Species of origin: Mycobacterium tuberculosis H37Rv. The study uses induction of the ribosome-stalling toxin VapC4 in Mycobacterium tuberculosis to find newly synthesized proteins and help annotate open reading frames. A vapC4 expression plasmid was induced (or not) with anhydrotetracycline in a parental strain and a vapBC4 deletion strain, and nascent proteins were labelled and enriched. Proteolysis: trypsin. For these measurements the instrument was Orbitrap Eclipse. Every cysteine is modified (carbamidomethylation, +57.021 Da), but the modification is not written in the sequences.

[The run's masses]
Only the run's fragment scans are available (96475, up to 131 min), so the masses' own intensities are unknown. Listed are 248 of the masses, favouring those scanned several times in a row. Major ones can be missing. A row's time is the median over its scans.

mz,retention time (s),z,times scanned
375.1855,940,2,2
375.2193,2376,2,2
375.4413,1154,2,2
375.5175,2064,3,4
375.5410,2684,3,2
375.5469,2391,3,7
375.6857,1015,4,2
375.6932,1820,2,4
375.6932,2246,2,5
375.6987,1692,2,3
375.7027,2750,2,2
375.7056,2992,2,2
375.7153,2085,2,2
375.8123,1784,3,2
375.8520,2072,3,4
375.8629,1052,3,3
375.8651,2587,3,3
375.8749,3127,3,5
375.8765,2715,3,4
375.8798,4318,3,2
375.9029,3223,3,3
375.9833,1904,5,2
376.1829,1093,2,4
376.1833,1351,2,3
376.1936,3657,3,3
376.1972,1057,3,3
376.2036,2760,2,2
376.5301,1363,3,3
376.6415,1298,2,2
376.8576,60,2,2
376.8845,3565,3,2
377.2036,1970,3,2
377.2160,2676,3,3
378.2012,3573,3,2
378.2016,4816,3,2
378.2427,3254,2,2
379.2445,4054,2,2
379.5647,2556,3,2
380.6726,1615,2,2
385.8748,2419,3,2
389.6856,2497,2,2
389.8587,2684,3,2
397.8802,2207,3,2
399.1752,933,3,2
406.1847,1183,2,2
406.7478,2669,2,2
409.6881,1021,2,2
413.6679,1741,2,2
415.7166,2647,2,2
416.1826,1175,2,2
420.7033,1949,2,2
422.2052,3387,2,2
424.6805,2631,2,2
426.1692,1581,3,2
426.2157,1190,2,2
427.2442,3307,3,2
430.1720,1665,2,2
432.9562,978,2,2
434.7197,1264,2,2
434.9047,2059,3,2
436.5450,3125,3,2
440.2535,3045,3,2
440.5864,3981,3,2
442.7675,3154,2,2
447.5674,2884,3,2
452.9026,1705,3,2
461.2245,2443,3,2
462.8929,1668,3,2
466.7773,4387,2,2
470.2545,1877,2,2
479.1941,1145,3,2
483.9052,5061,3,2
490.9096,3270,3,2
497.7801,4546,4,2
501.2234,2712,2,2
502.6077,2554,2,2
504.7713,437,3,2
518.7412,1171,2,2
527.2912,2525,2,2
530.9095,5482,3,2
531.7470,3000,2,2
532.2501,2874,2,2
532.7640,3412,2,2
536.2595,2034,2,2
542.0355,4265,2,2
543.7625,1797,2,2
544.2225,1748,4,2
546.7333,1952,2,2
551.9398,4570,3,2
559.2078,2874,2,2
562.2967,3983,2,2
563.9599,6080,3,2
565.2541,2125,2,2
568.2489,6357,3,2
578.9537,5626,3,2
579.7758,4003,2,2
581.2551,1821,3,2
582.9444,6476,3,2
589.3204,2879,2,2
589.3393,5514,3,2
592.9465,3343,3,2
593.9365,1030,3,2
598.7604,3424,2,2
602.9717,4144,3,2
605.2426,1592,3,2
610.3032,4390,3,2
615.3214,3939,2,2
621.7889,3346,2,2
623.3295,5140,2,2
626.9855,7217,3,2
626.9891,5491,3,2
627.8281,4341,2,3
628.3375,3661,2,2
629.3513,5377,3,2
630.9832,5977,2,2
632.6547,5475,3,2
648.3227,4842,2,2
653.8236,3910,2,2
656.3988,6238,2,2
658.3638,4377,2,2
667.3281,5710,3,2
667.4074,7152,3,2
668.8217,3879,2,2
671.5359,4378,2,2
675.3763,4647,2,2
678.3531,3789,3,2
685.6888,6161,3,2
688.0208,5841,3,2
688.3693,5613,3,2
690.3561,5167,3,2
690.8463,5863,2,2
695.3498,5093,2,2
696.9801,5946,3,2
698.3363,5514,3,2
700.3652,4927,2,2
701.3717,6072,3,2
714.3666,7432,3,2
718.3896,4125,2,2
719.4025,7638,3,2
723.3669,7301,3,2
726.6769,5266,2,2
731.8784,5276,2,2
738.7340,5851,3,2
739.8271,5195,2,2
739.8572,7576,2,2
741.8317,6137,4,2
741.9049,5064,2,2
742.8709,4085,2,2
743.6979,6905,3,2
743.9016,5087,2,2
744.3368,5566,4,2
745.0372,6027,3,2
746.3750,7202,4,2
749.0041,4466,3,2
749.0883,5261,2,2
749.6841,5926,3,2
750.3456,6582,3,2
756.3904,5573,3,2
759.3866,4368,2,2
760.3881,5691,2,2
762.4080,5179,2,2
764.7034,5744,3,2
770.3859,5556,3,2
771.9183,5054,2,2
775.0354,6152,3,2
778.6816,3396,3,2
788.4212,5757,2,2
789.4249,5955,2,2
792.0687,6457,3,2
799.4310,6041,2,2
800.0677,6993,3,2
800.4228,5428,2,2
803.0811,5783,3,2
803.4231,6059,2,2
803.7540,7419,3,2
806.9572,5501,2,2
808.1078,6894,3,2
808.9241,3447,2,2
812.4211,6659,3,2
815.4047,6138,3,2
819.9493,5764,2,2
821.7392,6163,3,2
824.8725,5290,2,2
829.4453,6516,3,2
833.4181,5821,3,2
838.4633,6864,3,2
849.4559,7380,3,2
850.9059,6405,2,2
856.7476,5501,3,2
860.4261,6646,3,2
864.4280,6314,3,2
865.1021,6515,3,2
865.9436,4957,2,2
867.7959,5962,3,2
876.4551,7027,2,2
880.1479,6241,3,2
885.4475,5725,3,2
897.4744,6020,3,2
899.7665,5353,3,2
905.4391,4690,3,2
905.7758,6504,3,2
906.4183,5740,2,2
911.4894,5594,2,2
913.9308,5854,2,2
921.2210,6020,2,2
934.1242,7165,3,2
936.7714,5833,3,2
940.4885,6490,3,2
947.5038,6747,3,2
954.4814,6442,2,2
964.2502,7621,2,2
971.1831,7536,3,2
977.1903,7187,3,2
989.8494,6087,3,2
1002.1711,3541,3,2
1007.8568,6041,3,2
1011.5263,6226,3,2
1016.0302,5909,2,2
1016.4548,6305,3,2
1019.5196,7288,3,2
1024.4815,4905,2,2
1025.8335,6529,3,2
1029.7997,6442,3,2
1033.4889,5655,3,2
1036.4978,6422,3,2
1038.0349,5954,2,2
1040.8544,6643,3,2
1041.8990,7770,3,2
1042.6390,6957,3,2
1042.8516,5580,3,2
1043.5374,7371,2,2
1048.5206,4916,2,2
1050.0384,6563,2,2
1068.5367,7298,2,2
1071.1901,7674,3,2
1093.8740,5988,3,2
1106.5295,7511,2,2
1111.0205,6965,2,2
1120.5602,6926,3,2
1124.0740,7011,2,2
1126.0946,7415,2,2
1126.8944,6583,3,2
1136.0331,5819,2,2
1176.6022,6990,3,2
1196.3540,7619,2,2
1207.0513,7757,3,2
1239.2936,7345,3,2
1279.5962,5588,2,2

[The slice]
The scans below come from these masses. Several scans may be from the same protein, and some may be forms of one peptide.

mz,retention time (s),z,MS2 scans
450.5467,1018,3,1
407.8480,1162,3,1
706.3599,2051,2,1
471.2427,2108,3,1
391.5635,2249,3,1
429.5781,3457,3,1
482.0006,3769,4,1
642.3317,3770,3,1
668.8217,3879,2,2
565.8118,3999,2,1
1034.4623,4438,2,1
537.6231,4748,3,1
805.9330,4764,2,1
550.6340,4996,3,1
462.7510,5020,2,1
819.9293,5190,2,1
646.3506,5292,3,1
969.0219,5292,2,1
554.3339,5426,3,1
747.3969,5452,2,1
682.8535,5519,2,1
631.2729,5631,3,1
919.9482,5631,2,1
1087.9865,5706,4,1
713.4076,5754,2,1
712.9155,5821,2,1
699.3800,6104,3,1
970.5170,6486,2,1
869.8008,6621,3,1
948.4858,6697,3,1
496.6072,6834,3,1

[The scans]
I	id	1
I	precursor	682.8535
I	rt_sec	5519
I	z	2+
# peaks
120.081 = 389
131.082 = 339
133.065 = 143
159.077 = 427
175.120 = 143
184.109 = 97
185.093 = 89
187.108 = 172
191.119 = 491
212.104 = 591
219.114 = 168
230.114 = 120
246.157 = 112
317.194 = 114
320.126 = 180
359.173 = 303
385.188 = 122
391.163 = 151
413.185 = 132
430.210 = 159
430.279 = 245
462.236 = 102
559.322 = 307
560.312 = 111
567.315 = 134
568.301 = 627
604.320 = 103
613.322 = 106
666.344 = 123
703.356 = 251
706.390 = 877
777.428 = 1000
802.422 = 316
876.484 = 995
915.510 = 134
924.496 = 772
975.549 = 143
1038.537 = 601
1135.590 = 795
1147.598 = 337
Ranking:
1. SAAPNFAFELAAR, probability 0.99
Source protein: Long-chain-fatty-acid--AMP ligase FadD28 (fadD28, P9WQ59)
What each peak is: 175.120 -> y1 +R; 246.157 -> y2 +A; 317.194 -> y3 +A; 430.279 -> y4 +L; 559.322 -> y5 +E; 706.390 -> y6 +F; 777.428 -> y7 +A; 924.496 -> y8 +F; 1038.537 -> y9 +N; 1135.590 -> y10 +P; 568.301 -> y10++; 159.077 -> b2 +SA; 230.114 -> b3 +A; 212.104 -> b3-H2O; 131.082 -> a2; 191.119 -> internal-FA-CO; 219.114 -> internal-FA; 359.173 -> internal-PNF; 430.210 -> internal-APNF; 120.081 -> imm F

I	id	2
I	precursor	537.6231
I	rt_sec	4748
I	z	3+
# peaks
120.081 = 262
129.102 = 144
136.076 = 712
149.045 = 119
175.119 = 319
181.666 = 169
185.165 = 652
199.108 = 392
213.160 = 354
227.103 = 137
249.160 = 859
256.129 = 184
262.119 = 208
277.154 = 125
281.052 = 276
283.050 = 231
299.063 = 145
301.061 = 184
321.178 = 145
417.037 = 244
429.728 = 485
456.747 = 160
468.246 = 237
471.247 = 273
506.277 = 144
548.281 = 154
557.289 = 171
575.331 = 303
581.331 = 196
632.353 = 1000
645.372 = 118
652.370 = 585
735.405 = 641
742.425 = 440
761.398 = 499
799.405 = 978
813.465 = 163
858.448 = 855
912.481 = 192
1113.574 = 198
Ranking:
1. IVTPSPGTPEGPW[Trp->Kynurenin]LR, probability 0.85
Source protein: Long-chain-fatty-acid--AMP ligase FadD28 (fadD28, P9WQ59)
What each peak is: 175.119 -> y1 +R; 575.331 -> y4 +PW[Trp->Kynurenin]L; 632.353 -> y5 +G; 761.398 -> y6 +E; 858.448 -> y7 +P; 429.728 -> y7++; 1113.574 -> y10 +PGT; 557.289 -> y10++; 213.160 -> b2 +IV; 652.370 -> b7; 471.247 -> y8-H2O++; 548.281 -> y10-H2O++; 735.405 -> b8-H2O; 185.165 -> a2; 199.108 -> internal-TP; 227.103 -> internal-PE; 256.129 -> internal-PGT

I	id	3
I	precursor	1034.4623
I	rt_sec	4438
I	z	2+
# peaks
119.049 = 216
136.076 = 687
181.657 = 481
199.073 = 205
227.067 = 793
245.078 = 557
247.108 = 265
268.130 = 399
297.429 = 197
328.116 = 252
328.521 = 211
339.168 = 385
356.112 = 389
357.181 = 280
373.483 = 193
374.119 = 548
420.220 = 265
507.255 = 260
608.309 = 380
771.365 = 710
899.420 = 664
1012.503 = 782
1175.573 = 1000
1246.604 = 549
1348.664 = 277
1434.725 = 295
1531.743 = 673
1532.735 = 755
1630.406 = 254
Ranking:
1. EDEYPSTAYLQYTSGSTR, probability 0.99
Source protein: Long-chain-fatty-acid--AMP ligase FadD28 (fadD28, P9WQ59)
What each peak is: 420.220 -> y4; 507.255 -> y5 +S; 608.309 -> y6 +T; 771.365 -> y7 +Y; 899.420 -> y8 +Q; 1012.503 -> y9 +L; 1175.573 -> y10 +Y; 1246.604 -> y11 +A; 1531.743 -> y14 +PST; 245.078 -> b2 +ED; 374.119 -> b3 +E; 227.067 -> b2-H2O; 356.112 -> b3-H2O; 136.076 -> imm Y; 1532.735 -> y14 iso1

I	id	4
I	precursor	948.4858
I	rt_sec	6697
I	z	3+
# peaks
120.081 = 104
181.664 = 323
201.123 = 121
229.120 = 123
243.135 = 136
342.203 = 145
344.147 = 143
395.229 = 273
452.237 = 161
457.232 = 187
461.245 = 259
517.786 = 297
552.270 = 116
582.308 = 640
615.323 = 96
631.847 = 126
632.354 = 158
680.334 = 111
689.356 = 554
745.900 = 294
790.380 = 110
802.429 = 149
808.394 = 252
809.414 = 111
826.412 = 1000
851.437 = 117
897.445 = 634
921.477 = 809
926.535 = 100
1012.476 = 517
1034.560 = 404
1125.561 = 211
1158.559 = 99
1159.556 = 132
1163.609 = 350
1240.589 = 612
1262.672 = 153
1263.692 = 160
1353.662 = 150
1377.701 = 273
Ranking:
1. RPGESPPSIIEVDLLDLDAPNGYTFK, probability 0.99
Source protein: Long-chain-fatty-acid--AMP ligase FadD28 (fadD28, P9WQ59)
What each peak is: 395.229 -> y3 +TFK; 615.323 -> y5 +GY; 826.412 -> y7 +PN; 897.445 -> y8 +A; 1012.476 -> y9 +D; 1125.561 -> y10 +L; 1240.589 -> y11 +D; 1353.662 -> y12 +L; 808.394 -> b8; 921.477 -> b9 +I; 461.245 -> b9++; 1034.560 -> b10 +I; 517.786 -> b10++; 1163.609 -> b11 +E; 582.308 -> b11++; 1262.672 -> b12 +V; 631.847 -> b12++; 1377.701 -> b13 +D; 689.356 -> b13++; 745.900 -> b14++ +L; 802.429 -> b15++ +L; 790.380 -> b8-H2O; 452.237 -> b9-H2O++; 851.437 -> b16-NH3++; 201.123 -> internal-SI; 229.120 -> internal-EV; 243.135 -> internal-IE; 342.203 -> internal-IEV; 344.147 -> internal-EVD; 457.232 -> internal-IEVD; 120.081 -> imm F; 632.354 -> b12++ iso1

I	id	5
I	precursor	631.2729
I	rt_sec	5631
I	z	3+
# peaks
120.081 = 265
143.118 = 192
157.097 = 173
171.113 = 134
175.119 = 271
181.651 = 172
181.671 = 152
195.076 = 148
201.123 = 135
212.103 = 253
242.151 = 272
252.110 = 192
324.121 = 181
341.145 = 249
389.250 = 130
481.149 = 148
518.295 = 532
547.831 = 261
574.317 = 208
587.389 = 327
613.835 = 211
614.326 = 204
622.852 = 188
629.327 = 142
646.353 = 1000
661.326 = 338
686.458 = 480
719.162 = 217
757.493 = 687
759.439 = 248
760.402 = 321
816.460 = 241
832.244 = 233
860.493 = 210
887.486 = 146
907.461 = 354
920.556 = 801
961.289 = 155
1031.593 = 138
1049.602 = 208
Ranking:
1. NHSPDDIEATIQEITR + an iron(III) ion in place of three protons (+52.911 Da) (site open), probability 0.90
Source protein: Long-chain-fatty-acid--AMP ligase FadD28 (fadD28, P9WQ59) (or a close relative)
What each peak is: 175.119 -> y1 +R; 389.250 -> y3 +IT; 518.295 -> y4 +E; 646.353 -> y5 +Q; 759.439 -> y6 +I; 860.493 -> y7 +T; 252.110 -> b2 +NH; 719.162 -> b6; 832.244 -> b7 +I; 961.289 -> b8 +E; 481.149 -> b8++; 629.327 -> y5-NH3

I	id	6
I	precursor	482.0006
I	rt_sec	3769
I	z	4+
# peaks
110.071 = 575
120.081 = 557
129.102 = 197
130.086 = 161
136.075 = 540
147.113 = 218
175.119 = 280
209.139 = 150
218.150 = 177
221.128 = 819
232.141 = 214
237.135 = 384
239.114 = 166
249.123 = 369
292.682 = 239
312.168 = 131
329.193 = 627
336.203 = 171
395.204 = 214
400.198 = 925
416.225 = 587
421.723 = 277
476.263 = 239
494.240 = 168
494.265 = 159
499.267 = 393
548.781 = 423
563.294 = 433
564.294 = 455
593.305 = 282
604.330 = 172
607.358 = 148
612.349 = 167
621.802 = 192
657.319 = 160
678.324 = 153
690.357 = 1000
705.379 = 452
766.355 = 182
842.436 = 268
Ranking:
1. YVHVLADGDIHTSGELAK, probability 0.99
Source protein: Uncharacterized oxidoreductase Rv3410c (guaB3, P9WKI5)
What each peak is: 147.113 -> y1 +K; 218.150 -> y2 +A; 604.330 -> y6; 705.379 -> y7 +T; 842.436 -> y8 +H; 421.723 -> y8++; 564.294 -> y11++ +GDI; 621.802 -> y12++ +D; 657.319 -> y13++ +A; 400.198 -> b3 +YVH; 499.267 -> b4 +V; 612.349 -> b5 +L; 129.102 -> y1-H2O; 130.086 -> y1-NH3; 336.203 -> internal-VHV; 110.071 -> imm H; 136.075 -> imm Y
Another precursor seems to contribute: GVHTVIASDFSPGR [z=3] - 175.119 -> y1; 232.141 -> y2; 329.193 -> y3; 395.204 -> b4; 416.225 -> y4; 563.294 -> y5; 607.358 -> b6; 678.324 -> y6

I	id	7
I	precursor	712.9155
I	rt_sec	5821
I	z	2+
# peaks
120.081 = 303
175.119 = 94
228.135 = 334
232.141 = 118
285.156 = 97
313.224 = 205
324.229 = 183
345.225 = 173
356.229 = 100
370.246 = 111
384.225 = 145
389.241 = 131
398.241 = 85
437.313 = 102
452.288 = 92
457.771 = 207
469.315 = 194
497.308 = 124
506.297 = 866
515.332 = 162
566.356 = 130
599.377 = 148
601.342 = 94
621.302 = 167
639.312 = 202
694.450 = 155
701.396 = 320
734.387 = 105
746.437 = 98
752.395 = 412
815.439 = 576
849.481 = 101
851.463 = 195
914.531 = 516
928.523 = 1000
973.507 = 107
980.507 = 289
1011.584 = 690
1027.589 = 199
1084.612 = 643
Ranking:
1. LGGLGVLNGEGLIGR, probability 0.99
Source protein: Uncharacterized oxidoreductase Rv3410c (guaB3, P9WKI5)
What each peak is: 175.119 -> y1 +R; 232.141 -> y2 +G; 345.225 -> y3 +I; 515.332 -> y5 +GL; 701.396 -> y7 +GE; 815.439 -> y8 +N; 928.523 -> y9 +L; 1027.589 -> y10 +V; 1084.612 -> y11 +G; 228.135 -> b3 +LGG; 398.241 -> b5 +LG; 497.308 -> b6 +V; 370.246 -> a5; 469.315 -> a6; 285.156 -> internal-LNG; 384.225 -> internal-GVLN
Another precursor seems to contribute: EHTVTAIVEFPPAGTLSGIAK [z=3] - 639.312 -> b6; 746.437 -> y8; 752.395 -> b7; 851.463 -> b8; 914.531 -> y10; 980.507 -> b9; 1011.584 -> y11

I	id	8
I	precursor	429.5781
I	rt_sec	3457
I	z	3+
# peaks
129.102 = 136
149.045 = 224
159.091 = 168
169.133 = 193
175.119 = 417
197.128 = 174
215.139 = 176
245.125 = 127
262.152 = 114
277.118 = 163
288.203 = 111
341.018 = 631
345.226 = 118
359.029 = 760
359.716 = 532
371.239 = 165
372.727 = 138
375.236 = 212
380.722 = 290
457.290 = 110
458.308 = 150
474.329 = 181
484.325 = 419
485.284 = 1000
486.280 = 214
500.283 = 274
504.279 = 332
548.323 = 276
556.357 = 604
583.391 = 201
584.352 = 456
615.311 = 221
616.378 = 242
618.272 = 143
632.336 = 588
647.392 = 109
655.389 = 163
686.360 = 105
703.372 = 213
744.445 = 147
Ranking:
1. RTLNVAQELSR, probability 0.99
Source protein: Long-chain-fatty-acid--AMP ligase FadD28 (fadD28, P9WQ59)
What each peak is: 175.119 -> y1 +R; 262.152 -> y2 +S; 375.236 -> y3 +L; 504.279 -> y4 +E; 632.336 -> y5 +Q; 703.372 -> y6 +A; 371.239 -> b3 +RTL; 485.284 -> b4 +N; 584.352 -> b5 +V; 655.389 -> b6 +A; 245.125 -> y2-NH3; 615.311 -> y5-NH3; 457.290 -> a4; 556.357 -> a5

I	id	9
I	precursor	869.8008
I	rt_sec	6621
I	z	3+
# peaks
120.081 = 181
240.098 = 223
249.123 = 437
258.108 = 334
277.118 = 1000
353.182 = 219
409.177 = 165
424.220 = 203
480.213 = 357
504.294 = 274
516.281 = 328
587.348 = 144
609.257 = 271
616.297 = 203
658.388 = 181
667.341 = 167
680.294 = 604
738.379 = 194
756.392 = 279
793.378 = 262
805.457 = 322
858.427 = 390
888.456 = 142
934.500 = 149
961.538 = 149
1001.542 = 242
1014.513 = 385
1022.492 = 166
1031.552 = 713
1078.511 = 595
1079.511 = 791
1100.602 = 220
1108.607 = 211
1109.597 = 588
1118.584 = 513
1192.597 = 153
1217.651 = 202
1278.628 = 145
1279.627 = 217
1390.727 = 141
Ranking:
1. FEIPVVAHPTDALVSPEFAIELGR, probability 0.90
Source protein: Uncharacterized oxidoreductase Rv3410c (guaB3, P9WKI5)
What each peak is: 587.348 -> y5; 658.388 -> y6 +A; 805.457 -> y7 +F; 934.500 -> y8 +E; 1031.552 -> y9 +P; 516.281 -> y9++; 1118.584 -> y10 +S; 1217.651 -> y11 +V; 1109.597 -> y21++; 277.118 -> b2 +FE; 1390.727 -> b13; 249.123 -> a2; 504.294 -> internal-PVVAH; 120.081 -> imm F
Another precursor seems to contribute: EQIAATAAISAGDQSIGDLIAEAM[Oxidation]DK [z=3] - 258.108 -> b2; 409.177 -> y3; 480.213 -> y4; 609.257 -> y5; 680.294 -> y6; 756.392 -> b8; 793.378 -> y7; 1078.511 -> y10; 1278.628 -> y12

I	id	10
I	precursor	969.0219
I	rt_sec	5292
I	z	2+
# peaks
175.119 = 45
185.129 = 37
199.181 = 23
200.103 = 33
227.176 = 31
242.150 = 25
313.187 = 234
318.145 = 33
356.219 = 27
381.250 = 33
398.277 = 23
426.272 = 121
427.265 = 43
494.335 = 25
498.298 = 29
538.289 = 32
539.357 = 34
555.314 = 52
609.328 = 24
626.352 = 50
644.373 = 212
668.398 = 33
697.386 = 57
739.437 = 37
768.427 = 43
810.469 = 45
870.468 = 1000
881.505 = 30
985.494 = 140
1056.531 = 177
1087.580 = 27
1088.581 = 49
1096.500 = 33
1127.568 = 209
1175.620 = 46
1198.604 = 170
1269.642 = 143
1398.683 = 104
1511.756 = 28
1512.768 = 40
Ranking:
1. IAQLLEAAAADPEPSTAIR, probability 0.99
Source protein: Uncharacterized oxidoreductase Rv3410c (guaB3, P9WKI5)
What each peak is: 175.119 -> y1 +R; 644.373 -> y6; 870.468 -> y8 +PE; 985.494 -> y9 +D; 1056.531 -> y10 +A; 1127.568 -> y11 +A; 1198.604 -> y12 +A; 1269.642 -> y13 +A; 1398.683 -> y14 +E; 1511.756 -> y15 +L; 185.129 -> b2 +IA; 313.187 -> b3 +Q; 426.272 -> b4 +L; 539.357 -> b5 +L; 668.398 -> b6 +E; 739.437 -> b7 +A; 810.469 -> b8 +A; 881.505 -> b9 +A; 398.277 -> a4; 199.181 -> internal-LL-CO; 200.103 -> internal-AQ; 227.176 -> internal-LL; 242.150 -> internal-QL; 356.219 -> internal-LLE; 1512.768 -> y15 iso1

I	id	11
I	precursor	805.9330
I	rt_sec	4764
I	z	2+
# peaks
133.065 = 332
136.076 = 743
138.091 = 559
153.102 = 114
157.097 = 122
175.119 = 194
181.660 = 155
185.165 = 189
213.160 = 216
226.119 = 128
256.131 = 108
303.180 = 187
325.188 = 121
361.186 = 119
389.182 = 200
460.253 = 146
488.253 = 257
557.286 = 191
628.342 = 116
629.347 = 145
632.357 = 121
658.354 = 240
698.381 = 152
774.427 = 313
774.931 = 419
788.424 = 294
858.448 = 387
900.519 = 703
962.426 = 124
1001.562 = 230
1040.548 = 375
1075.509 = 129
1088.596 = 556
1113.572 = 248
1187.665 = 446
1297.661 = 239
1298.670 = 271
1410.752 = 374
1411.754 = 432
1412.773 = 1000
Ranking:
1. IVTPSPGTPEGPW[Trp->Kynurenin]LR, probability 0.35
Source protein: Long-chain-fatty-acid--AMP ligase FadD28 (fadD28, P9WQ59), if the peptide is right
What each peak is: 175.119 -> y1 +R; 632.357 -> y5; 858.448 -> y7 +PE; 1113.572 -> y10 +PGT; 557.286 -> y10++; 1297.661 -> y12 +PS; 213.160 -> b2 +IV; 185.165 -> a2; 1298.670 -> y12 iso1

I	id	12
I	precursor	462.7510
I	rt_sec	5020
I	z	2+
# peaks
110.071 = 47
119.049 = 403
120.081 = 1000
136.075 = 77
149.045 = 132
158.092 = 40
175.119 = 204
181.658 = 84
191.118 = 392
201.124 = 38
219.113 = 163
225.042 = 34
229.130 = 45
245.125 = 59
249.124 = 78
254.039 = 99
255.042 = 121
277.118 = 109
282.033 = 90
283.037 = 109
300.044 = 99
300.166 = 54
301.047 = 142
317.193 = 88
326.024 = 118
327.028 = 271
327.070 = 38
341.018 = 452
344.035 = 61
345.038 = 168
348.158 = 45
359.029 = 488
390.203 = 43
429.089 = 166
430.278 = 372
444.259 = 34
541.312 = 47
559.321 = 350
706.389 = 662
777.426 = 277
Relative to scan 1, this peptide measures about 440.21 Da lighter. The peaks in common include that scan's y1, y3, y4, y5, y6 and y7.
Ranking:
1. FAFELAAR, probability 0.99
Source protein: Long-chain-fatty-acid--AMP ligase FadD28 (fadD28, P9WQ59)
What each peak is: 175.119 -> y1 +R; 317.193 -> y3 +AA; 430.278 -> y4 +L; 559.321 -> y5 +E; 706.389 -> y6 +F; 777.426 -> y7 +A; 219.113 -> b2 +FA; 158.092 -> y1-NH3; 229.130 -> y2-NH3; 300.166 -> y3-NH3; 541.312 -> y5-H2O; 191.118 -> a2; 249.124 -> internal-FE-CO; 277.118 -> internal-FE; 348.158 -> internal-AFE; 390.203 -> internal-FEL; 120.081 -> imm F

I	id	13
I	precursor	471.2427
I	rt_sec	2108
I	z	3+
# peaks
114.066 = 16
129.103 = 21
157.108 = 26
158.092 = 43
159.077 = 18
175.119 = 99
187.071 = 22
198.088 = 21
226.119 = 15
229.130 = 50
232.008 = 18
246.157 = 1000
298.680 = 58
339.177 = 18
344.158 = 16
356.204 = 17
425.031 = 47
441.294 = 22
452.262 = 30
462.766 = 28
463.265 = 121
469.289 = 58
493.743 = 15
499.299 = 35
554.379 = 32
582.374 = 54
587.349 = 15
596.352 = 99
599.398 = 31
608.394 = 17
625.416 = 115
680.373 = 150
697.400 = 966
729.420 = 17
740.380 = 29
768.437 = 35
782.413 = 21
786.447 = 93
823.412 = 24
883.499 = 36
Ranking:
1. TPAGVVM[Oxidation]SHQNVR, probability 0.90
Source protein: Long-chain-fatty-acid--AMP ligase FadD28 (fadD28, P9WQ59)
What each peak is: 175.119 -> y1 +R; 740.380 -> y6; 493.743 -> y8++ +VM[Oxidation]; 157.108 -> y1-H2O; 158.092 -> y1-NH3; 823.412 -> y7-CH4SO
Another precursor seems to contribute: RGAAIIDAR [z=2] - 246.157 -> y2; 356.204 -> b4; 469.289 -> b5; 582.374 -> b6; 587.349 -> y5; 697.400 -> b7; 768.437 -> b8; 786.447 -> y8

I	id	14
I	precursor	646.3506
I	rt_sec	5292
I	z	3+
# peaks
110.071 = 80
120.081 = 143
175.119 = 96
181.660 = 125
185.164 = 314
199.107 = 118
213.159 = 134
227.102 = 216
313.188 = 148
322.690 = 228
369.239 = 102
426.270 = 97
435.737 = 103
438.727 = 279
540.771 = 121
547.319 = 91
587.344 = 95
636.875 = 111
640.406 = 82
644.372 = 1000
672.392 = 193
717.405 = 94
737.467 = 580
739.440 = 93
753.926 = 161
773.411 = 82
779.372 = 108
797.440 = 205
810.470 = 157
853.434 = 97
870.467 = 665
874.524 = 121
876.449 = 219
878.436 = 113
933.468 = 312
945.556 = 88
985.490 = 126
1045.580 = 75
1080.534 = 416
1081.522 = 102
The same neutral mass as scan 10, at another charge and at about the same time. The peaks in common include that scan's b3, b4, b7, b8, y1, y6, y8 and y9.
Ranking:
1. IAQLLEAAAADPEPSTAIR, probability 0.99
Source protein: Uncharacterized oxidoreductase Rv3410c (guaB3, P9WKI5)
What each peak is: 175.119 -> y1 +R; 547.319 -> y5; 644.372 -> y6 +P; 322.690 -> y6++; 773.411 -> y7 +E; 870.467 -> y8 +P; 435.737 -> y8++; 985.490 -> y9 +D; 313.188 -> b3 +IAQ; 426.270 -> b4 +L; 739.440 -> b7 +LEA; 810.470 -> b8 +A; 853.434 -> y8-NH3

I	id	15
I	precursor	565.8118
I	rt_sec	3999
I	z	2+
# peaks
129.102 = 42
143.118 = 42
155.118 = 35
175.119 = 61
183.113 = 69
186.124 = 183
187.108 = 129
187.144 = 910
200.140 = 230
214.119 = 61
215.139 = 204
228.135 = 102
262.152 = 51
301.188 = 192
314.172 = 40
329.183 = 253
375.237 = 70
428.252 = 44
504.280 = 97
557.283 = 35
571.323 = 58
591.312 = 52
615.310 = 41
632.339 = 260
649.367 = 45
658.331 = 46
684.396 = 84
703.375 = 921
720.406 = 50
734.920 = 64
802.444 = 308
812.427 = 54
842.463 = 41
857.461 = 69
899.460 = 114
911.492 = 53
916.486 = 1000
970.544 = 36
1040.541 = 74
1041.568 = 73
Against scan 8, the neutral mass is about 156.10 Da lighter. The peaks in common include scan 8's y1, y2, y3, y4, y5 and y6. Moved by the same mass: scan 8's b3 to 215.139 (b2 here), b4 to 329.183 (b3 here), b5 to 428.252 (b4 here).
Ranking:
1. TLNVAQELSR, probability 0.99
Source protein: Long-chain-fatty-acid--AMP ligase FadD28 (fadD28, P9WQ59)
What each peak is: 175.119 -> y1 +R; 262.152 -> y2 +S; 375.237 -> y3 +L; 504.280 -> y4 +E; 632.339 -> y5 +Q; 703.375 -> y6 +A; 802.444 -> y7 +V; 916.486 -> y8 +N; 215.139 -> b2 +TL; 329.183 -> b3 +N; 428.252 -> b4 +V; 615.310 -> y5-NH3; 899.460 -> y8-NH3; 187.144 -> a2; 301.188 -> a3; 186.124 -> internal-NV-CO; 214.119 -> internal-NV
Another precursor seems to contribute: NLTGGIVALHAGYKPGK [z=3] - 228.135 -> b2; 649.367 -> y6; 720.406 -> y7; 857.461 -> y8; 970.544 -> y9

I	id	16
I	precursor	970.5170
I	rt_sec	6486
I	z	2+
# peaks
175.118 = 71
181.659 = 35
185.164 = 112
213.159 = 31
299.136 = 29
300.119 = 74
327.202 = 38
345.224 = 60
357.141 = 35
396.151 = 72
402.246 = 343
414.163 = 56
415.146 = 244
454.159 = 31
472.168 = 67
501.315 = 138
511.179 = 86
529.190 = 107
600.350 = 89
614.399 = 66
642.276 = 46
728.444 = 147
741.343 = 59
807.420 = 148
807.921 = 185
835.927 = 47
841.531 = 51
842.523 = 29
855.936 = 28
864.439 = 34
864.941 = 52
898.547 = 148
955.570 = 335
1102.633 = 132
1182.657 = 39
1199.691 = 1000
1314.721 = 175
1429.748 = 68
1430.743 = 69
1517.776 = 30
Ranking:
1. VLGGPSDDPFGGLNLVGGLR, probability 0.99
Source protein: Uncharacterized oxidoreductase Rv3410c (guaB3, P9WKI5)
What each peak is: 175.118 -> y1 +R; 345.224 -> y3 +GL; 402.246 -> y4 +G; 501.315 -> y5 +V; 614.399 -> y6 +L; 728.444 -> y7 +N; 841.531 -> y8 +L; 898.547 -> y9 +G; 955.570 -> y10 +G; 1102.633 -> y11 +F; 1199.691 -> y12 +P; 600.350 -> y12++; 1314.721 -> y13 +D; 1429.748 -> y14 +D; 807.420 -> y16++ +PS; 835.927 -> y17++ +G; 864.439 -> y18++ +G; 213.159 -> b2 +VL; 327.202 -> b4 +GG; 741.343 -> b8; 1182.657 -> y12-NH3; 855.936 -> y18-NH3++; 185.164 -> a2; 299.136 -> internal-GGPS; 300.119 -> internal-PSD; 357.141 -> internal-GPSD; 415.146 -> internal-PSDD; 807.921 -> y16++ iso1; 864.941 -> y18++ iso1; 1430.743 -> y14 iso1

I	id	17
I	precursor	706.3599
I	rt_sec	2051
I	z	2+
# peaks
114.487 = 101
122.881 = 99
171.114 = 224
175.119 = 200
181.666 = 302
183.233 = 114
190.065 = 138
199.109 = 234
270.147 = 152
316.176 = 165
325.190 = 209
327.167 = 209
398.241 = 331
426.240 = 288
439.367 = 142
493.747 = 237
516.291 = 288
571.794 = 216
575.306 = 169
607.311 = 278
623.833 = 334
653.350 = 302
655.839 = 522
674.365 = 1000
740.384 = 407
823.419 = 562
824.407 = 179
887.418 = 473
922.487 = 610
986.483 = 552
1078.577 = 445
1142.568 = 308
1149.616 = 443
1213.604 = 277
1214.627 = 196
Same neutral mass as scan 13, in a different charge state. Recurring here: scan 13's y1, y6 and y8++.
Ranking:
1. TPAGVVM[Oxidation]SHQNVR, probability 0.99
Source protein: Long-chain-fatty-acid--AMP ligase FadD28 (fadD28, P9WQ59)
What each peak is: 175.119 -> y1 +R; 516.291 -> y4 +QNV; 653.350 -> y5 +H; 740.384 -> y6 +S; 887.418 -> y7 +M[Oxidation]; 986.483 -> y8 +V; 493.747 -> y8++; 1142.568 -> y10 +GV; 571.794 -> y10++; 1213.604 -> y11 +A; 607.311 -> y11++; 655.839 -> y12++ +P; 199.109 -> b2 +TP; 270.147 -> b3 +A; 327.167 -> b4 +G; 426.240 -> b5 +V; 823.419 -> y7-CH4SO; 922.487 -> y8-CH4SO; 1078.577 -> y10-CH4SO; 1149.616 -> y11-CH4SO; 171.114 -> a2; 398.241 -> a5; 674.365 -> p-CH4SO++; 325.190 -> internal-PAGV

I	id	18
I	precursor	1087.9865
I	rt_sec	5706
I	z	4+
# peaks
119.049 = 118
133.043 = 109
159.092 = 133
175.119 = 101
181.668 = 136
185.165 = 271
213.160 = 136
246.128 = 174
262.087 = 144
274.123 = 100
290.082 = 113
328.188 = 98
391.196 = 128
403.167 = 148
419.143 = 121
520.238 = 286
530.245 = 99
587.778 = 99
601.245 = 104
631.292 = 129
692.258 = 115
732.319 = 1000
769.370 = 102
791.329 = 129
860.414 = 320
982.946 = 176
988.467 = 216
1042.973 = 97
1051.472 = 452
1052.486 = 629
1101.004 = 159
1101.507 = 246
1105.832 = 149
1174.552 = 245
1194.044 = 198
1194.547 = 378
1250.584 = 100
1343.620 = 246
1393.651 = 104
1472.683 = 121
Ranking:
1. IVDSDTCIECPDGTVGEIWVHGDNVANGYWQKPDESER picked at isotope +1, probability 0.99
Source protein: Long-chain-fatty-acid--AMP ligase FadD28 (fadD28, P9WQ59)
What each peak is: 175.119 -> y1 +R; 391.196 -> y3 +SE; 520.238 -> y4 +E; 732.319 -> y6 +PD; 860.414 -> y7 +K; 988.467 -> y8 +Q; 1174.552 -> y9 +W; 587.778 -> y9++; 982.946 -> y17++; 1051.472 -> y18++ +H; 1101.004 -> y19++ +V; 1194.044 -> y20++ +W; 1250.584 -> y21++ +I; 1343.620 -> y23++ +GE; 1052.486 -> y28+++; 1105.832 -> y29+++ +C; 213.160 -> b2 +IV; 328.188 -> b3 +D; 530.245 -> b5 +SD; 631.292 -> b6 +T; 791.329 -> b7 +C; 185.165 -> a2; 246.128 -> internal-CI-CO; 262.087 -> internal-TC; 274.123 -> internal-CI; 290.082 -> internal-EC; 403.167 -> internal-CIE; 419.143 -> internal-DSDT; 133.043 -> imm C(cam); 159.092 -> imm W; 1101.507 -> y19++ iso1; 1194.547 -> y20++ iso1

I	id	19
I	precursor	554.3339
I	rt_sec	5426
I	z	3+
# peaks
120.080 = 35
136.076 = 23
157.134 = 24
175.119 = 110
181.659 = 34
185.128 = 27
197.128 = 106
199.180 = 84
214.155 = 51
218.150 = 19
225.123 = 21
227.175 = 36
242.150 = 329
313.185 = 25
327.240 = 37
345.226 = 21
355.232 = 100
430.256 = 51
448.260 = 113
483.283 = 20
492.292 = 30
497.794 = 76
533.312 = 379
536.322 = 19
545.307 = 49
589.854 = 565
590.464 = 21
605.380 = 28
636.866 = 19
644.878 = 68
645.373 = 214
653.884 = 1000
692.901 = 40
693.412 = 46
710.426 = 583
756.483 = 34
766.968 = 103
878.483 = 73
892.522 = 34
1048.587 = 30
Ranking:
1. GALLQIAVGERPPLAR, probability 0.99
Source protein: Uncharacterized oxidoreductase Rv3410c (guaB3, P9WKI5)
What each peak is: 175.119 -> y1 +R; 448.260 -> y8++; 497.794 -> y9++ +V; 533.312 -> y10++ +A; 589.854 -> y11++ +I; 653.884 -> y12++ +Q; 710.426 -> y13++ +L; 766.968 -> y14++ +L; 242.150 -> b3 +GAL; 355.232 -> b4 +L; 536.322 -> y5-NH3; 878.483 -> y8-NH3; 1048.587 -> y10-NH3; 644.878 -> y12-H2O++; 645.373 -> y12-NH3++; 214.155 -> a3; 327.240 -> a4; 157.134 -> internal-AL-CO; 185.128 -> internal-AL; 199.180 -> internal-LL-CO; 227.175 -> internal-LL; 313.185 -> internal-QIA

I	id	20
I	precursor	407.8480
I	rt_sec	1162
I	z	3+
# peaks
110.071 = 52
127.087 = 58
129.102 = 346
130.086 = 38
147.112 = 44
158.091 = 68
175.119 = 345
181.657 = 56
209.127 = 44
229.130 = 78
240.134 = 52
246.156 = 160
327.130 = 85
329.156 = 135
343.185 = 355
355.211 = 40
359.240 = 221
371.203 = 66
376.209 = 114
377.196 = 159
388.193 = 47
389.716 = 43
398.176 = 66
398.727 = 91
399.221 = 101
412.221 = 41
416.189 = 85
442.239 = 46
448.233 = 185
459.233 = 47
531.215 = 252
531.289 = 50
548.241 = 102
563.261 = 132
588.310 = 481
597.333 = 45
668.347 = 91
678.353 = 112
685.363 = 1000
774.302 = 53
Ranking:
1. RGDSDQDAMAR, probability 0.99
Source protein: Long-chain-fatty-acid--AMP ligase FadD28 (fadD28, P9WQ59)
What each peak is: 175.119 -> y1 +R; 246.156 -> y2 +A; 377.196 -> y3 +M; 448.233 -> y4 +A; 563.261 -> y5 +D; 329.156 -> b3 +RGD; 416.189 -> b4 +S; 531.215 -> b5 +D; 774.302 -> b7 +QD; 158.091 -> y1-NH3; 229.130 -> y2-NH3; 398.176 -> b4-H2O; 388.193 -> a4

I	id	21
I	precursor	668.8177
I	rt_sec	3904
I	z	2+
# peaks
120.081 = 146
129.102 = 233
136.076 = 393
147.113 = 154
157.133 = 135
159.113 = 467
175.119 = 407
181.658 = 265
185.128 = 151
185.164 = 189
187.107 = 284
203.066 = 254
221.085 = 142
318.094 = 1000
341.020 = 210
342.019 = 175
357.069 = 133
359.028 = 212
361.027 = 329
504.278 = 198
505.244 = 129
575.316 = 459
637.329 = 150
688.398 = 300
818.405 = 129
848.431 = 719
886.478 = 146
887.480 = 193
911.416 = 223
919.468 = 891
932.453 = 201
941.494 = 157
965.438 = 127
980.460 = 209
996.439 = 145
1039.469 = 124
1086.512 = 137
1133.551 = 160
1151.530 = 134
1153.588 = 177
Ranking:
1. SDDVACIAEVTR picked at isotope +1, probability 0.99
Source protein: UvrABC system protein C (uvrC, P9WFC5)
What each peak is: 175.119 -> y1 +R; 504.278 -> y4 +EVT; 575.316 -> y5 +A; 688.398 -> y6 +I; 848.431 -> y7 +C; 919.468 -> y8 +A; 1133.551 -> y10 +DV; 203.066 -> b2 +SD; 318.094 -> b3 +D; 157.133 -> internal-IA-CO; 185.128 -> internal-IA

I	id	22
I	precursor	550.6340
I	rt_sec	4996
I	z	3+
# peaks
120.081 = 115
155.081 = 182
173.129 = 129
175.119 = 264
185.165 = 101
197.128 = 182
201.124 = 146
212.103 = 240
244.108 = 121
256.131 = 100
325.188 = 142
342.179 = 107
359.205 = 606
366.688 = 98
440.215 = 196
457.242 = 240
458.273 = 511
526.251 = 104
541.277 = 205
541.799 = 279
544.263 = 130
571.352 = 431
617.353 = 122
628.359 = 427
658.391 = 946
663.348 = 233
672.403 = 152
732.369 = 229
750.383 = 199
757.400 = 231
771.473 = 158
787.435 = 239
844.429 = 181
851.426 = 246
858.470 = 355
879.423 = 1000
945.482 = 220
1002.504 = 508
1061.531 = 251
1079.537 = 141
Ranking:
1. RTYELSEISIVPSR, probability 0.99
Source protein: Uncharacterized oxidoreductase Rv3410c (guaB3, P9WKI5)
What each peak is: 175.119 -> y1 +R; 359.205 -> y3 +PS; 458.273 -> y4 +V; 571.352 -> y5 +I; 658.391 -> y6 +S; 771.473 -> y7 +I; 663.348 -> b5; 750.383 -> b6 +S; 879.423 -> b7 +E; 440.215 -> b7++; 1079.537 -> b9 +IS; 342.179 -> y3-NH3; 732.369 -> b6-H2O; 366.688 -> b6-H2O++; 1061.531 -> b9-H2O; 851.426 -> a7; 173.129 -> internal-LS-CO; 197.128 -> internal-VP; 201.124 -> internal-LS

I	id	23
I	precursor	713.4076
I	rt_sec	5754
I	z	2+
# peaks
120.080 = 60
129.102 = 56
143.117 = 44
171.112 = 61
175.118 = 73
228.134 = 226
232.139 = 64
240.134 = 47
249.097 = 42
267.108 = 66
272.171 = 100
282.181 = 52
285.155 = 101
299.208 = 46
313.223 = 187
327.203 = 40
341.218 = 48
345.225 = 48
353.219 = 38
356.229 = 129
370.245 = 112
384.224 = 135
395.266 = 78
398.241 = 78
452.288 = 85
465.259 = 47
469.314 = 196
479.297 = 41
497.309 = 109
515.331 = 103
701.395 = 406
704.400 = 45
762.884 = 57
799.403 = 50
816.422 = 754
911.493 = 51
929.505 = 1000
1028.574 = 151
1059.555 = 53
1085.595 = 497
Relative to scan 7, this peptide measures about 0.98 Da heavier. Recurring here: that scan's b3, b5, b6, y1, y2, y3, y5 and y7. Moved by the same mass: scan 7's y8 to 816.422, y9 to 929.505, y10 to 1028.574, y11 to 1085.595.
Ranking:
1. LGGLGVLN[Deamidated]GEGLIGR, probability 0.99
Source protein: Uncharacterized oxidoreductase Rv3410c (guaB3, P9WKI5)
What each peak is: 175.118 -> y1 +R; 232.139 -> y2 +G; 345.225 -> y3 +I; 515.331 -> y5 +GL; 701.395 -> y7 +GE; 816.422 -> y8 +N[Deamidated]; 929.505 -> y9 +L; 465.259 -> y9++; 1028.574 -> y10 +V; 1085.595 -> y11 +G; 171.112 -> b2 +LG; 228.134 -> b3 +G; 341.218 -> b4 +L; 398.241 -> b5 +G; 497.309 -> b6 +V; 479.297 -> b6-H2O; 143.117 -> a2; 313.223 -> a4; 370.245 -> a5; 469.314 -> a6; 704.400 -> p-H2O++; 285.155 -> internal-GGLG; 327.203 -> internal-GLGV

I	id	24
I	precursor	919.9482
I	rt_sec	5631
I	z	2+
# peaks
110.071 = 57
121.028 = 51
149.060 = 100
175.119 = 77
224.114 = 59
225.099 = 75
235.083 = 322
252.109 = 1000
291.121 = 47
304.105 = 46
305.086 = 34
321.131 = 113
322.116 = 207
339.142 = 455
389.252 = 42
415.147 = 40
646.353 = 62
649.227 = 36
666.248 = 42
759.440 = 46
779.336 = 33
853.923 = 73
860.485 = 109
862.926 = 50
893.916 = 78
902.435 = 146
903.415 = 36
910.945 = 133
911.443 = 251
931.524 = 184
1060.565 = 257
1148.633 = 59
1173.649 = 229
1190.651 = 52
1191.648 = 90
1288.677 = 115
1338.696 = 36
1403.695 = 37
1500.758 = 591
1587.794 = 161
Relative to scan 5, this peptide measures about 52.92 Da lighter. Recurring here: that scan's b2, y1, y3, y5, y6 and y7. Moved by the same mass: that scan's b6 to 666.248, b7 to 779.336.
Ranking:
1. NHSPDDIEATIQEITR, probability 0.99
Source protein: Long-chain-fatty-acid--AMP ligase FadD28 (fadD28, P9WQ59) (or a close relative)
What each peak is: 175.119 -> y1 +R; 389.252 -> y3 +IT; 646.353 -> y5 +QE; 759.440 -> y6 +I; 860.485 -> y7 +T; 931.524 -> y8 +A; 1060.565 -> y9 +E; 1173.649 -> y10 +I; 1288.677 -> y11 +D; 1403.695 -> y12 +D; 1500.758 -> y13 +P; 1587.794 -> y14 +S; 862.926 -> y15++ +H; 252.109 -> b2 +NH; 339.142 -> b3 +S; 666.248 -> b6 +PDD; 779.336 -> b7 +I; 853.923 -> y15-H2O++; 235.083 -> b2-NH3; 321.131 -> b3-H2O; 322.116 -> b3-NH3; 649.227 -> b6-NH3; 224.114 -> a2; 910.945 -> p-H2O++; 911.443 -> p-NH3++; 225.099 -> internal-HS; 415.147 -> internal-SPDD; 110.071 -> imm H

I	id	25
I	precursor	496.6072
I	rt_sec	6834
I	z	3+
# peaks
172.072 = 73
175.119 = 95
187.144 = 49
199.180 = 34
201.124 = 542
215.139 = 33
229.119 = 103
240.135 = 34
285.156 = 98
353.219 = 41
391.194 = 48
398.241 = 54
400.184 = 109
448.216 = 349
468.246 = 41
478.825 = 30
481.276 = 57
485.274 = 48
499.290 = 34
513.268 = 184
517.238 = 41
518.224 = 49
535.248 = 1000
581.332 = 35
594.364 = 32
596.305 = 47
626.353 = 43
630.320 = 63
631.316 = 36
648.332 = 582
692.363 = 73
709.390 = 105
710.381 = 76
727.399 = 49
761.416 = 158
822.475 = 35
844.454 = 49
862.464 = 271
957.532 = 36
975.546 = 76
Ranking:
1. DLGNILTILSGSER, probability 0.99
Source protein: Long-chain-fatty-acid--AMP ligase FadD28 (fadD28, P9WQ59)
What each peak is: 175.119 -> y1 +R; 391.194 -> y3 +SE; 448.216 -> y4 +G; 535.248 -> y5 +S; 648.332 -> y6 +L; 761.416 -> y7 +I; 862.464 -> y8 +T; 975.546 -> y9 +L; 229.119 -> b2 +DL; 400.184 -> b4 +GN; 513.268 -> b5 +I; 626.353 -> b6 +L; 727.399 -> b7 +T; 517.238 -> y5-H2O; 518.224 -> y5-NH3; 630.320 -> y6-H2O; 844.454 -> y8-H2O; 957.532 -> y9-H2O; 709.390 -> b7-H2O; 822.475 -> b8-H2O; 201.124 -> a2; 485.274 -> a5; 172.072 -> internal-GN; 187.144 -> internal-LT-CO; 215.139 -> internal-LT; 285.156 -> internal-LGN; 398.241 -> internal-LGNI

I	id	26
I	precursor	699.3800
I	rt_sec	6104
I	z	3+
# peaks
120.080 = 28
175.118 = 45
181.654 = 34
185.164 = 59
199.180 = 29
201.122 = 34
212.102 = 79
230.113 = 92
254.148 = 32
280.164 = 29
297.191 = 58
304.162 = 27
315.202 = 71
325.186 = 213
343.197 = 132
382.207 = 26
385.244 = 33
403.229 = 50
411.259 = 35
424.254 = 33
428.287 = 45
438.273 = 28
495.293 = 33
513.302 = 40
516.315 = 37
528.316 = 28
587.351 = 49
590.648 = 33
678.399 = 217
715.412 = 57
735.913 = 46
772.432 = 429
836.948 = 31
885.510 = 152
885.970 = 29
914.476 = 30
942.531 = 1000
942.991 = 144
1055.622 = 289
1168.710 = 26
Ranking:
1. VLGGPSDDPFGGLNLVGGLRR, probability 0.60
Source protein: Uncharacterized oxidoreductase Rv3410c (guaB3, P9WKI5), if the peptide is right
What each peak is: 175.118 -> y1 +R; 678.399 -> y13++; 735.913 -> y14++ +D; 836.948 -> y16++ +SD; 424.254 -> b5; 185.164 -> a2; 120.080 -> imm F
Another precursor seems to contribute: AASLIGLGQALVER [z=2] - 230.113 -> b3; 304.162 -> y2; 343.197 -> b4; 403.229 -> y3; 513.302 -> b6; 516.315 -> y4; 587.351 -> y5; 715.412 -> y6; 772.432 -> y7; 885.510 -> y8; 942.531 -> y9; 1055.622 -> y10; 1168.710 -> y11

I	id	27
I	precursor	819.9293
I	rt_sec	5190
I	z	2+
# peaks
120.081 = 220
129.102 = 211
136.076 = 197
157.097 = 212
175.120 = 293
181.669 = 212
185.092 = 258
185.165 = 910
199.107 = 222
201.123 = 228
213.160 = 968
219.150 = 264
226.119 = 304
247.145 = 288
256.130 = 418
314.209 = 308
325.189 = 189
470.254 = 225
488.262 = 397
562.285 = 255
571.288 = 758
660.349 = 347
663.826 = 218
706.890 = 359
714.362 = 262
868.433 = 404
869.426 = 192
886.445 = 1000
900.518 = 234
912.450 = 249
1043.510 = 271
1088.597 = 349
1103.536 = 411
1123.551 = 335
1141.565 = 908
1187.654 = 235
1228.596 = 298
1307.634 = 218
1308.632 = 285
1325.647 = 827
Compared with scan 2, this peptide measures about 28.00 Da heavier. Recurring here: scan 2's b2 and y1. Moved by the same mass, divided by the ion's charge: scan 2's y5 to 660.349, y7 to 886.445, y10 to 1141.565, y10++ to 571.288.
Ranking:
1. IVTPSPGTPEGPW[Dioxidation]LR, probability 0.85
Source protein: Long-chain-fatty-acid--AMP ligase FadD28 (fadD28, P9WQ59)
What each peak is: 175.120 -> y1 +R; 660.349 -> y5; 886.445 -> y7 +PE; 1141.565 -> y10 +PGT; 571.288 -> y10++; 1228.596 -> y11 +S; 1325.647 -> y12 +P; 213.160 -> b2 +IV; 314.209 -> b3 +T; 488.262 -> y3-H2O; 868.433 -> y7-H2O; 869.426 -> y7-NH3; 1123.551 -> y10-H2O; 562.285 -> y10-H2O++; 1307.634 -> y12-H2O; 1308.632 -> y12-NH3; 185.165 -> a2; 157.097 -> internal-PS-CO; 185.092 -> internal-PS; 199.107 -> internal-TP; 201.123 -> internal-VT; 256.130 -> internal-PGT

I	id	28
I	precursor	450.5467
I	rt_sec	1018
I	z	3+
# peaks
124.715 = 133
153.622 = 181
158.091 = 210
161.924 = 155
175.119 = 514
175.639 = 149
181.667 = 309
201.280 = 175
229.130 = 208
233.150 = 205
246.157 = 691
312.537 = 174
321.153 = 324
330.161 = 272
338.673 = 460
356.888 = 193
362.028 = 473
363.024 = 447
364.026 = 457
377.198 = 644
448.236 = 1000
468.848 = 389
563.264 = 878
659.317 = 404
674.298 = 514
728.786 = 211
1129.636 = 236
Against scan 20, the neutral mass is about 128.10 Da heavier. Shared peaks include that scan's y1, y2, y3, y4 and y5. Shifted by that mass: that scan's b5 to 659.317 (b6 here).
Ranking:
1. KRGDSDQDAMAR, probability 0.99
Source protein: Long-chain-fatty-acid--AMP ligase FadD28 (fadD28, P9WQ59)
What each peak is: 175.119 -> y1 +R; 246.157 -> y2 +A; 377.198 -> y3 +M; 448.236 -> y4 +A; 563.264 -> y5 +D; 229.130 -> b4++; 659.317 -> b6 +SD; 330.161 -> b6++; 158.091 -> y1-NH3; 674.298 -> y6-NH3; 321.153 -> b6-H2O++

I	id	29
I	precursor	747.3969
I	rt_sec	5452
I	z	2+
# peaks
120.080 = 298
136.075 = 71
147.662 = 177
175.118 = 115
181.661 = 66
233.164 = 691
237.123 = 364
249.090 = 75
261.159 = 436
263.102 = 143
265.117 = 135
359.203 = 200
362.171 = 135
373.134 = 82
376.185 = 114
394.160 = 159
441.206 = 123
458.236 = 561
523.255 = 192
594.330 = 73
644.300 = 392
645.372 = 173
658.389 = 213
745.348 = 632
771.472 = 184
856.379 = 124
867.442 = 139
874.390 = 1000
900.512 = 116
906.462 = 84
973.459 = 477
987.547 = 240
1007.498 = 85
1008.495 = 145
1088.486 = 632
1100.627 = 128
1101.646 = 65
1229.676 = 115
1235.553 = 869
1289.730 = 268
Relative to scan 22, this peptide measures about 156.10 Da lighter. The peaks in common include that scan's y1, y3, y6 and y7.
Ranking:
1. TYELSEISIVPSR, probability 0.99
Source protein: Uncharacterized oxidoreductase Rv3410c (guaB3, P9WKI5)
What each peak is: 175.118 -> y1 +R; 359.203 -> y3 +PS; 658.389 -> y6 +SIV; 771.472 -> y7 +I; 900.512 -> y8 +E; 987.547 -> y9 +S; 1100.627 -> y10 +L; 1229.676 -> y11 +E; 265.117 -> b2 +TY; 394.160 -> b3 +E; 237.123 -> a2; 136.075 -> imm Y
Another precursor seems to contribute: FLFDVETGEPGER [z=2] - 261.159 -> b2; 458.236 -> y4; 523.255 -> b4; 644.300 -> y6; 745.348 -> y7; 874.390 -> y8; 973.459 -> y9; 1088.486 -> y10; 1235.553 -> y11

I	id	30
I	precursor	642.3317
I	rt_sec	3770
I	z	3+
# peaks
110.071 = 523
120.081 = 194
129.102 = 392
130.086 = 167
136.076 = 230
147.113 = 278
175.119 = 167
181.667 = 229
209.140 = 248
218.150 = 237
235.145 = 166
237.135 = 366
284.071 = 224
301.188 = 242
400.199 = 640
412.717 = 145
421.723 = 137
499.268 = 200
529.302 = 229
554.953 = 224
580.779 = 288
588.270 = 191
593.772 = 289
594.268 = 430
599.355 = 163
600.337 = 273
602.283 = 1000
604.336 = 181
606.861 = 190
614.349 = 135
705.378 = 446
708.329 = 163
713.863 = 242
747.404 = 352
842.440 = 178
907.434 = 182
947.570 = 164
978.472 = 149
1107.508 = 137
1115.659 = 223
Same neutral mass as scan 6, in a different charge state and at about the same time. Shared peaks include scan 6's b3, b4, y1, y2, y6, y7, y8 and y8++.
Ranking:
1. YVHVLADGDIHTSGELAK, probability 0.90
Source protein: Uncharacterized oxidoreductase Rv3410c (guaB3, P9WKI5)
What each peak is: 147.113 -> y1 +K; 218.150 -> y2 +A; 604.336 -> y6; 705.378 -> y7 +T; 842.440 -> y8 +H; 421.723 -> y8++; 713.863 -> y14++; 554.953 -> y16+++ +HV; 400.199 -> b3 +YVH; 499.268 -> b4 +V; 129.102 -> y1-H2O; 130.086 -> y1-NH3; 412.717 -> y8-H2O++; 235.145 -> a2; 110.071 -> imm H; 136.076 -> imm Y

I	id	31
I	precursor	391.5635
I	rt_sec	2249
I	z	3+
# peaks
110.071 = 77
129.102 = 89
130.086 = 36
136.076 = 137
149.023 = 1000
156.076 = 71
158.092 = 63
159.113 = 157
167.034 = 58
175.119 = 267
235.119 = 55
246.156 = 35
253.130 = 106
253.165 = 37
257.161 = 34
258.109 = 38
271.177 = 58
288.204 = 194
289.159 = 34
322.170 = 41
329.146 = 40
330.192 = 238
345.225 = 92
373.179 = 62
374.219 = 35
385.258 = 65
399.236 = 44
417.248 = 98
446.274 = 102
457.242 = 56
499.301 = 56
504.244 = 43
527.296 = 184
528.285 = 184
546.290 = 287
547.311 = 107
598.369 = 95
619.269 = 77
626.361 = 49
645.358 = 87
Ranking:
1. IREAGVTTAVR, probability 0.99
Source protein: Uncharacterized oxidoreductase Rv3410c (guaB3, P9WKI5)
What each peak is: 175.119 -> y1 +R; 345.225 -> y3 +AV; 446.274 -> y4 +T; 399.236 -> b3 +IRE; 527.296 -> b5 +AG; 626.361 -> b6 +V; 158.092 -> y1-NH3; 257.161 -> y2-NH3; 253.165 -> b2-NH3; 499.301 -> a5; 598.369 -> a6; 258.109 -> internal-EAG
Another precursor seems to contribute: AKGEAAVEEIR [z=3] - 288.204 -> y2; 417.248 -> y3; 457.242 -> b5; 546.290 -> y4; 645.358 -> y5

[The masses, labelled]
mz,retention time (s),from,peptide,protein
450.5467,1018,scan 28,KRGDSDQDAMAR,fadD28
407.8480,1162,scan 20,RGDSDQDAMAR,fadD28
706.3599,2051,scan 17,TPAGVVM[Oxidation]SHQNVR,fadD28
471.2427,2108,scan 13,TPAGVVM[Oxidation]SHQNVR,fadD28
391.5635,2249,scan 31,IREAGVTTAVR,guaB3
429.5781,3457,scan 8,RTLNVAQELSR,fadD28
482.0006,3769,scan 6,YVHVLADGDIHTSGELAK,guaB3
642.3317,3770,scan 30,YVHVLADGDIHTSGELAK,guaB3
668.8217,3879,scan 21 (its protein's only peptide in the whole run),SDDVACIAEVTR picked at isotope +1,uvrC (rests on one peptide)
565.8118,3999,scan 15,TLNVAQELSR,fadD28
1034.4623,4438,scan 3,EDEYPSTAYLQYTSGSTR,fadD28
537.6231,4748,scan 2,IVTPSPGTPEGPW[Trp->Kynurenin]LR,fadD28
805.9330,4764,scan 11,IVTPSPGTPEGPW[Trp->Kynurenin]LR (only a guess),"fadD28, if the peptide is right"
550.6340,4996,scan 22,RTYELSEISIVPSR,guaB3
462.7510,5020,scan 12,FAFELAAR,fadD28
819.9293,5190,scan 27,IVTPSPGTPEGPW[Dioxidation]LR,fadD28
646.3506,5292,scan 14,IAQLLEAAAADPEPSTAIR,guaB3
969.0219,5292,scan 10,IAQLLEAAAADPEPSTAIR,guaB3
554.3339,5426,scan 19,GALLQIAVGERPPLAR,guaB3
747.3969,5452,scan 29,TYELSEISIVPSR,guaB3
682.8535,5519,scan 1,SAAPNFAFELAAR,fadD28
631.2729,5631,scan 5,"NHSPDDIEATIQEITR plus an iron(III) ion in place of three protons (+52.911 Da), site not determined",fadD28 (or a close relative)
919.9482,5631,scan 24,NHSPDDIEATIQEITR,fadD28 (or a close relative)
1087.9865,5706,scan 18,IVDSDTCIECPDGTVGEIWVHGDNVANGYWQKPDESER picked at isotope +1,fadD28
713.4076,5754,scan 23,LGGLGVLN[Deamidated]GEGLIGR,guaB3
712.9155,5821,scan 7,LGGLGVLNGEGLIGR,guaB3
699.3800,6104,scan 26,VLGGPSDDPFGGLNLVGGLRR (uncertain),"guaB3, if the peptide is right"
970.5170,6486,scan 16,VLGGPSDDPFGGLNLVGGLR,guaB3
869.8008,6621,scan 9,FEIPVVAHPTDALVSPEFAIELGR,guaB3
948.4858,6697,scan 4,RPGESPPSIIEVDLLDLDAPNGYTFK,fadD28
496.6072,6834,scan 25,DLGNILTILSGSER,fadD28

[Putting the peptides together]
- Scans 1, 2, 3, 4, 5, 8, 12, 13, 15, 17, 18, 20, 24, 25, 27 and 28: 13 peptides of Long-chain-fatty-acid--AMP ligase FadD28 (fadD28, P9WQ59). These scans cover residues 47-57, 133-189, 266-278, 289-302, 386-423, 429-443, 471-486 and 511-522 of its 580 residues. 1 of the peptides could also come from a close relative. Scan 11 may belong here too.
- Scans 6, 7, 9, 10, 14, 16, 19, 22, 23, 29, 30 and 31: 9 peptides of Uncharacterized oxidoreductase Rv3410c (guaB3, P9WKI5). These scans cover residues 12-25, 44-82, 90-108, 130-140, 260-277 and 317-352 of its 375 residues. Scan 26 may belong here too.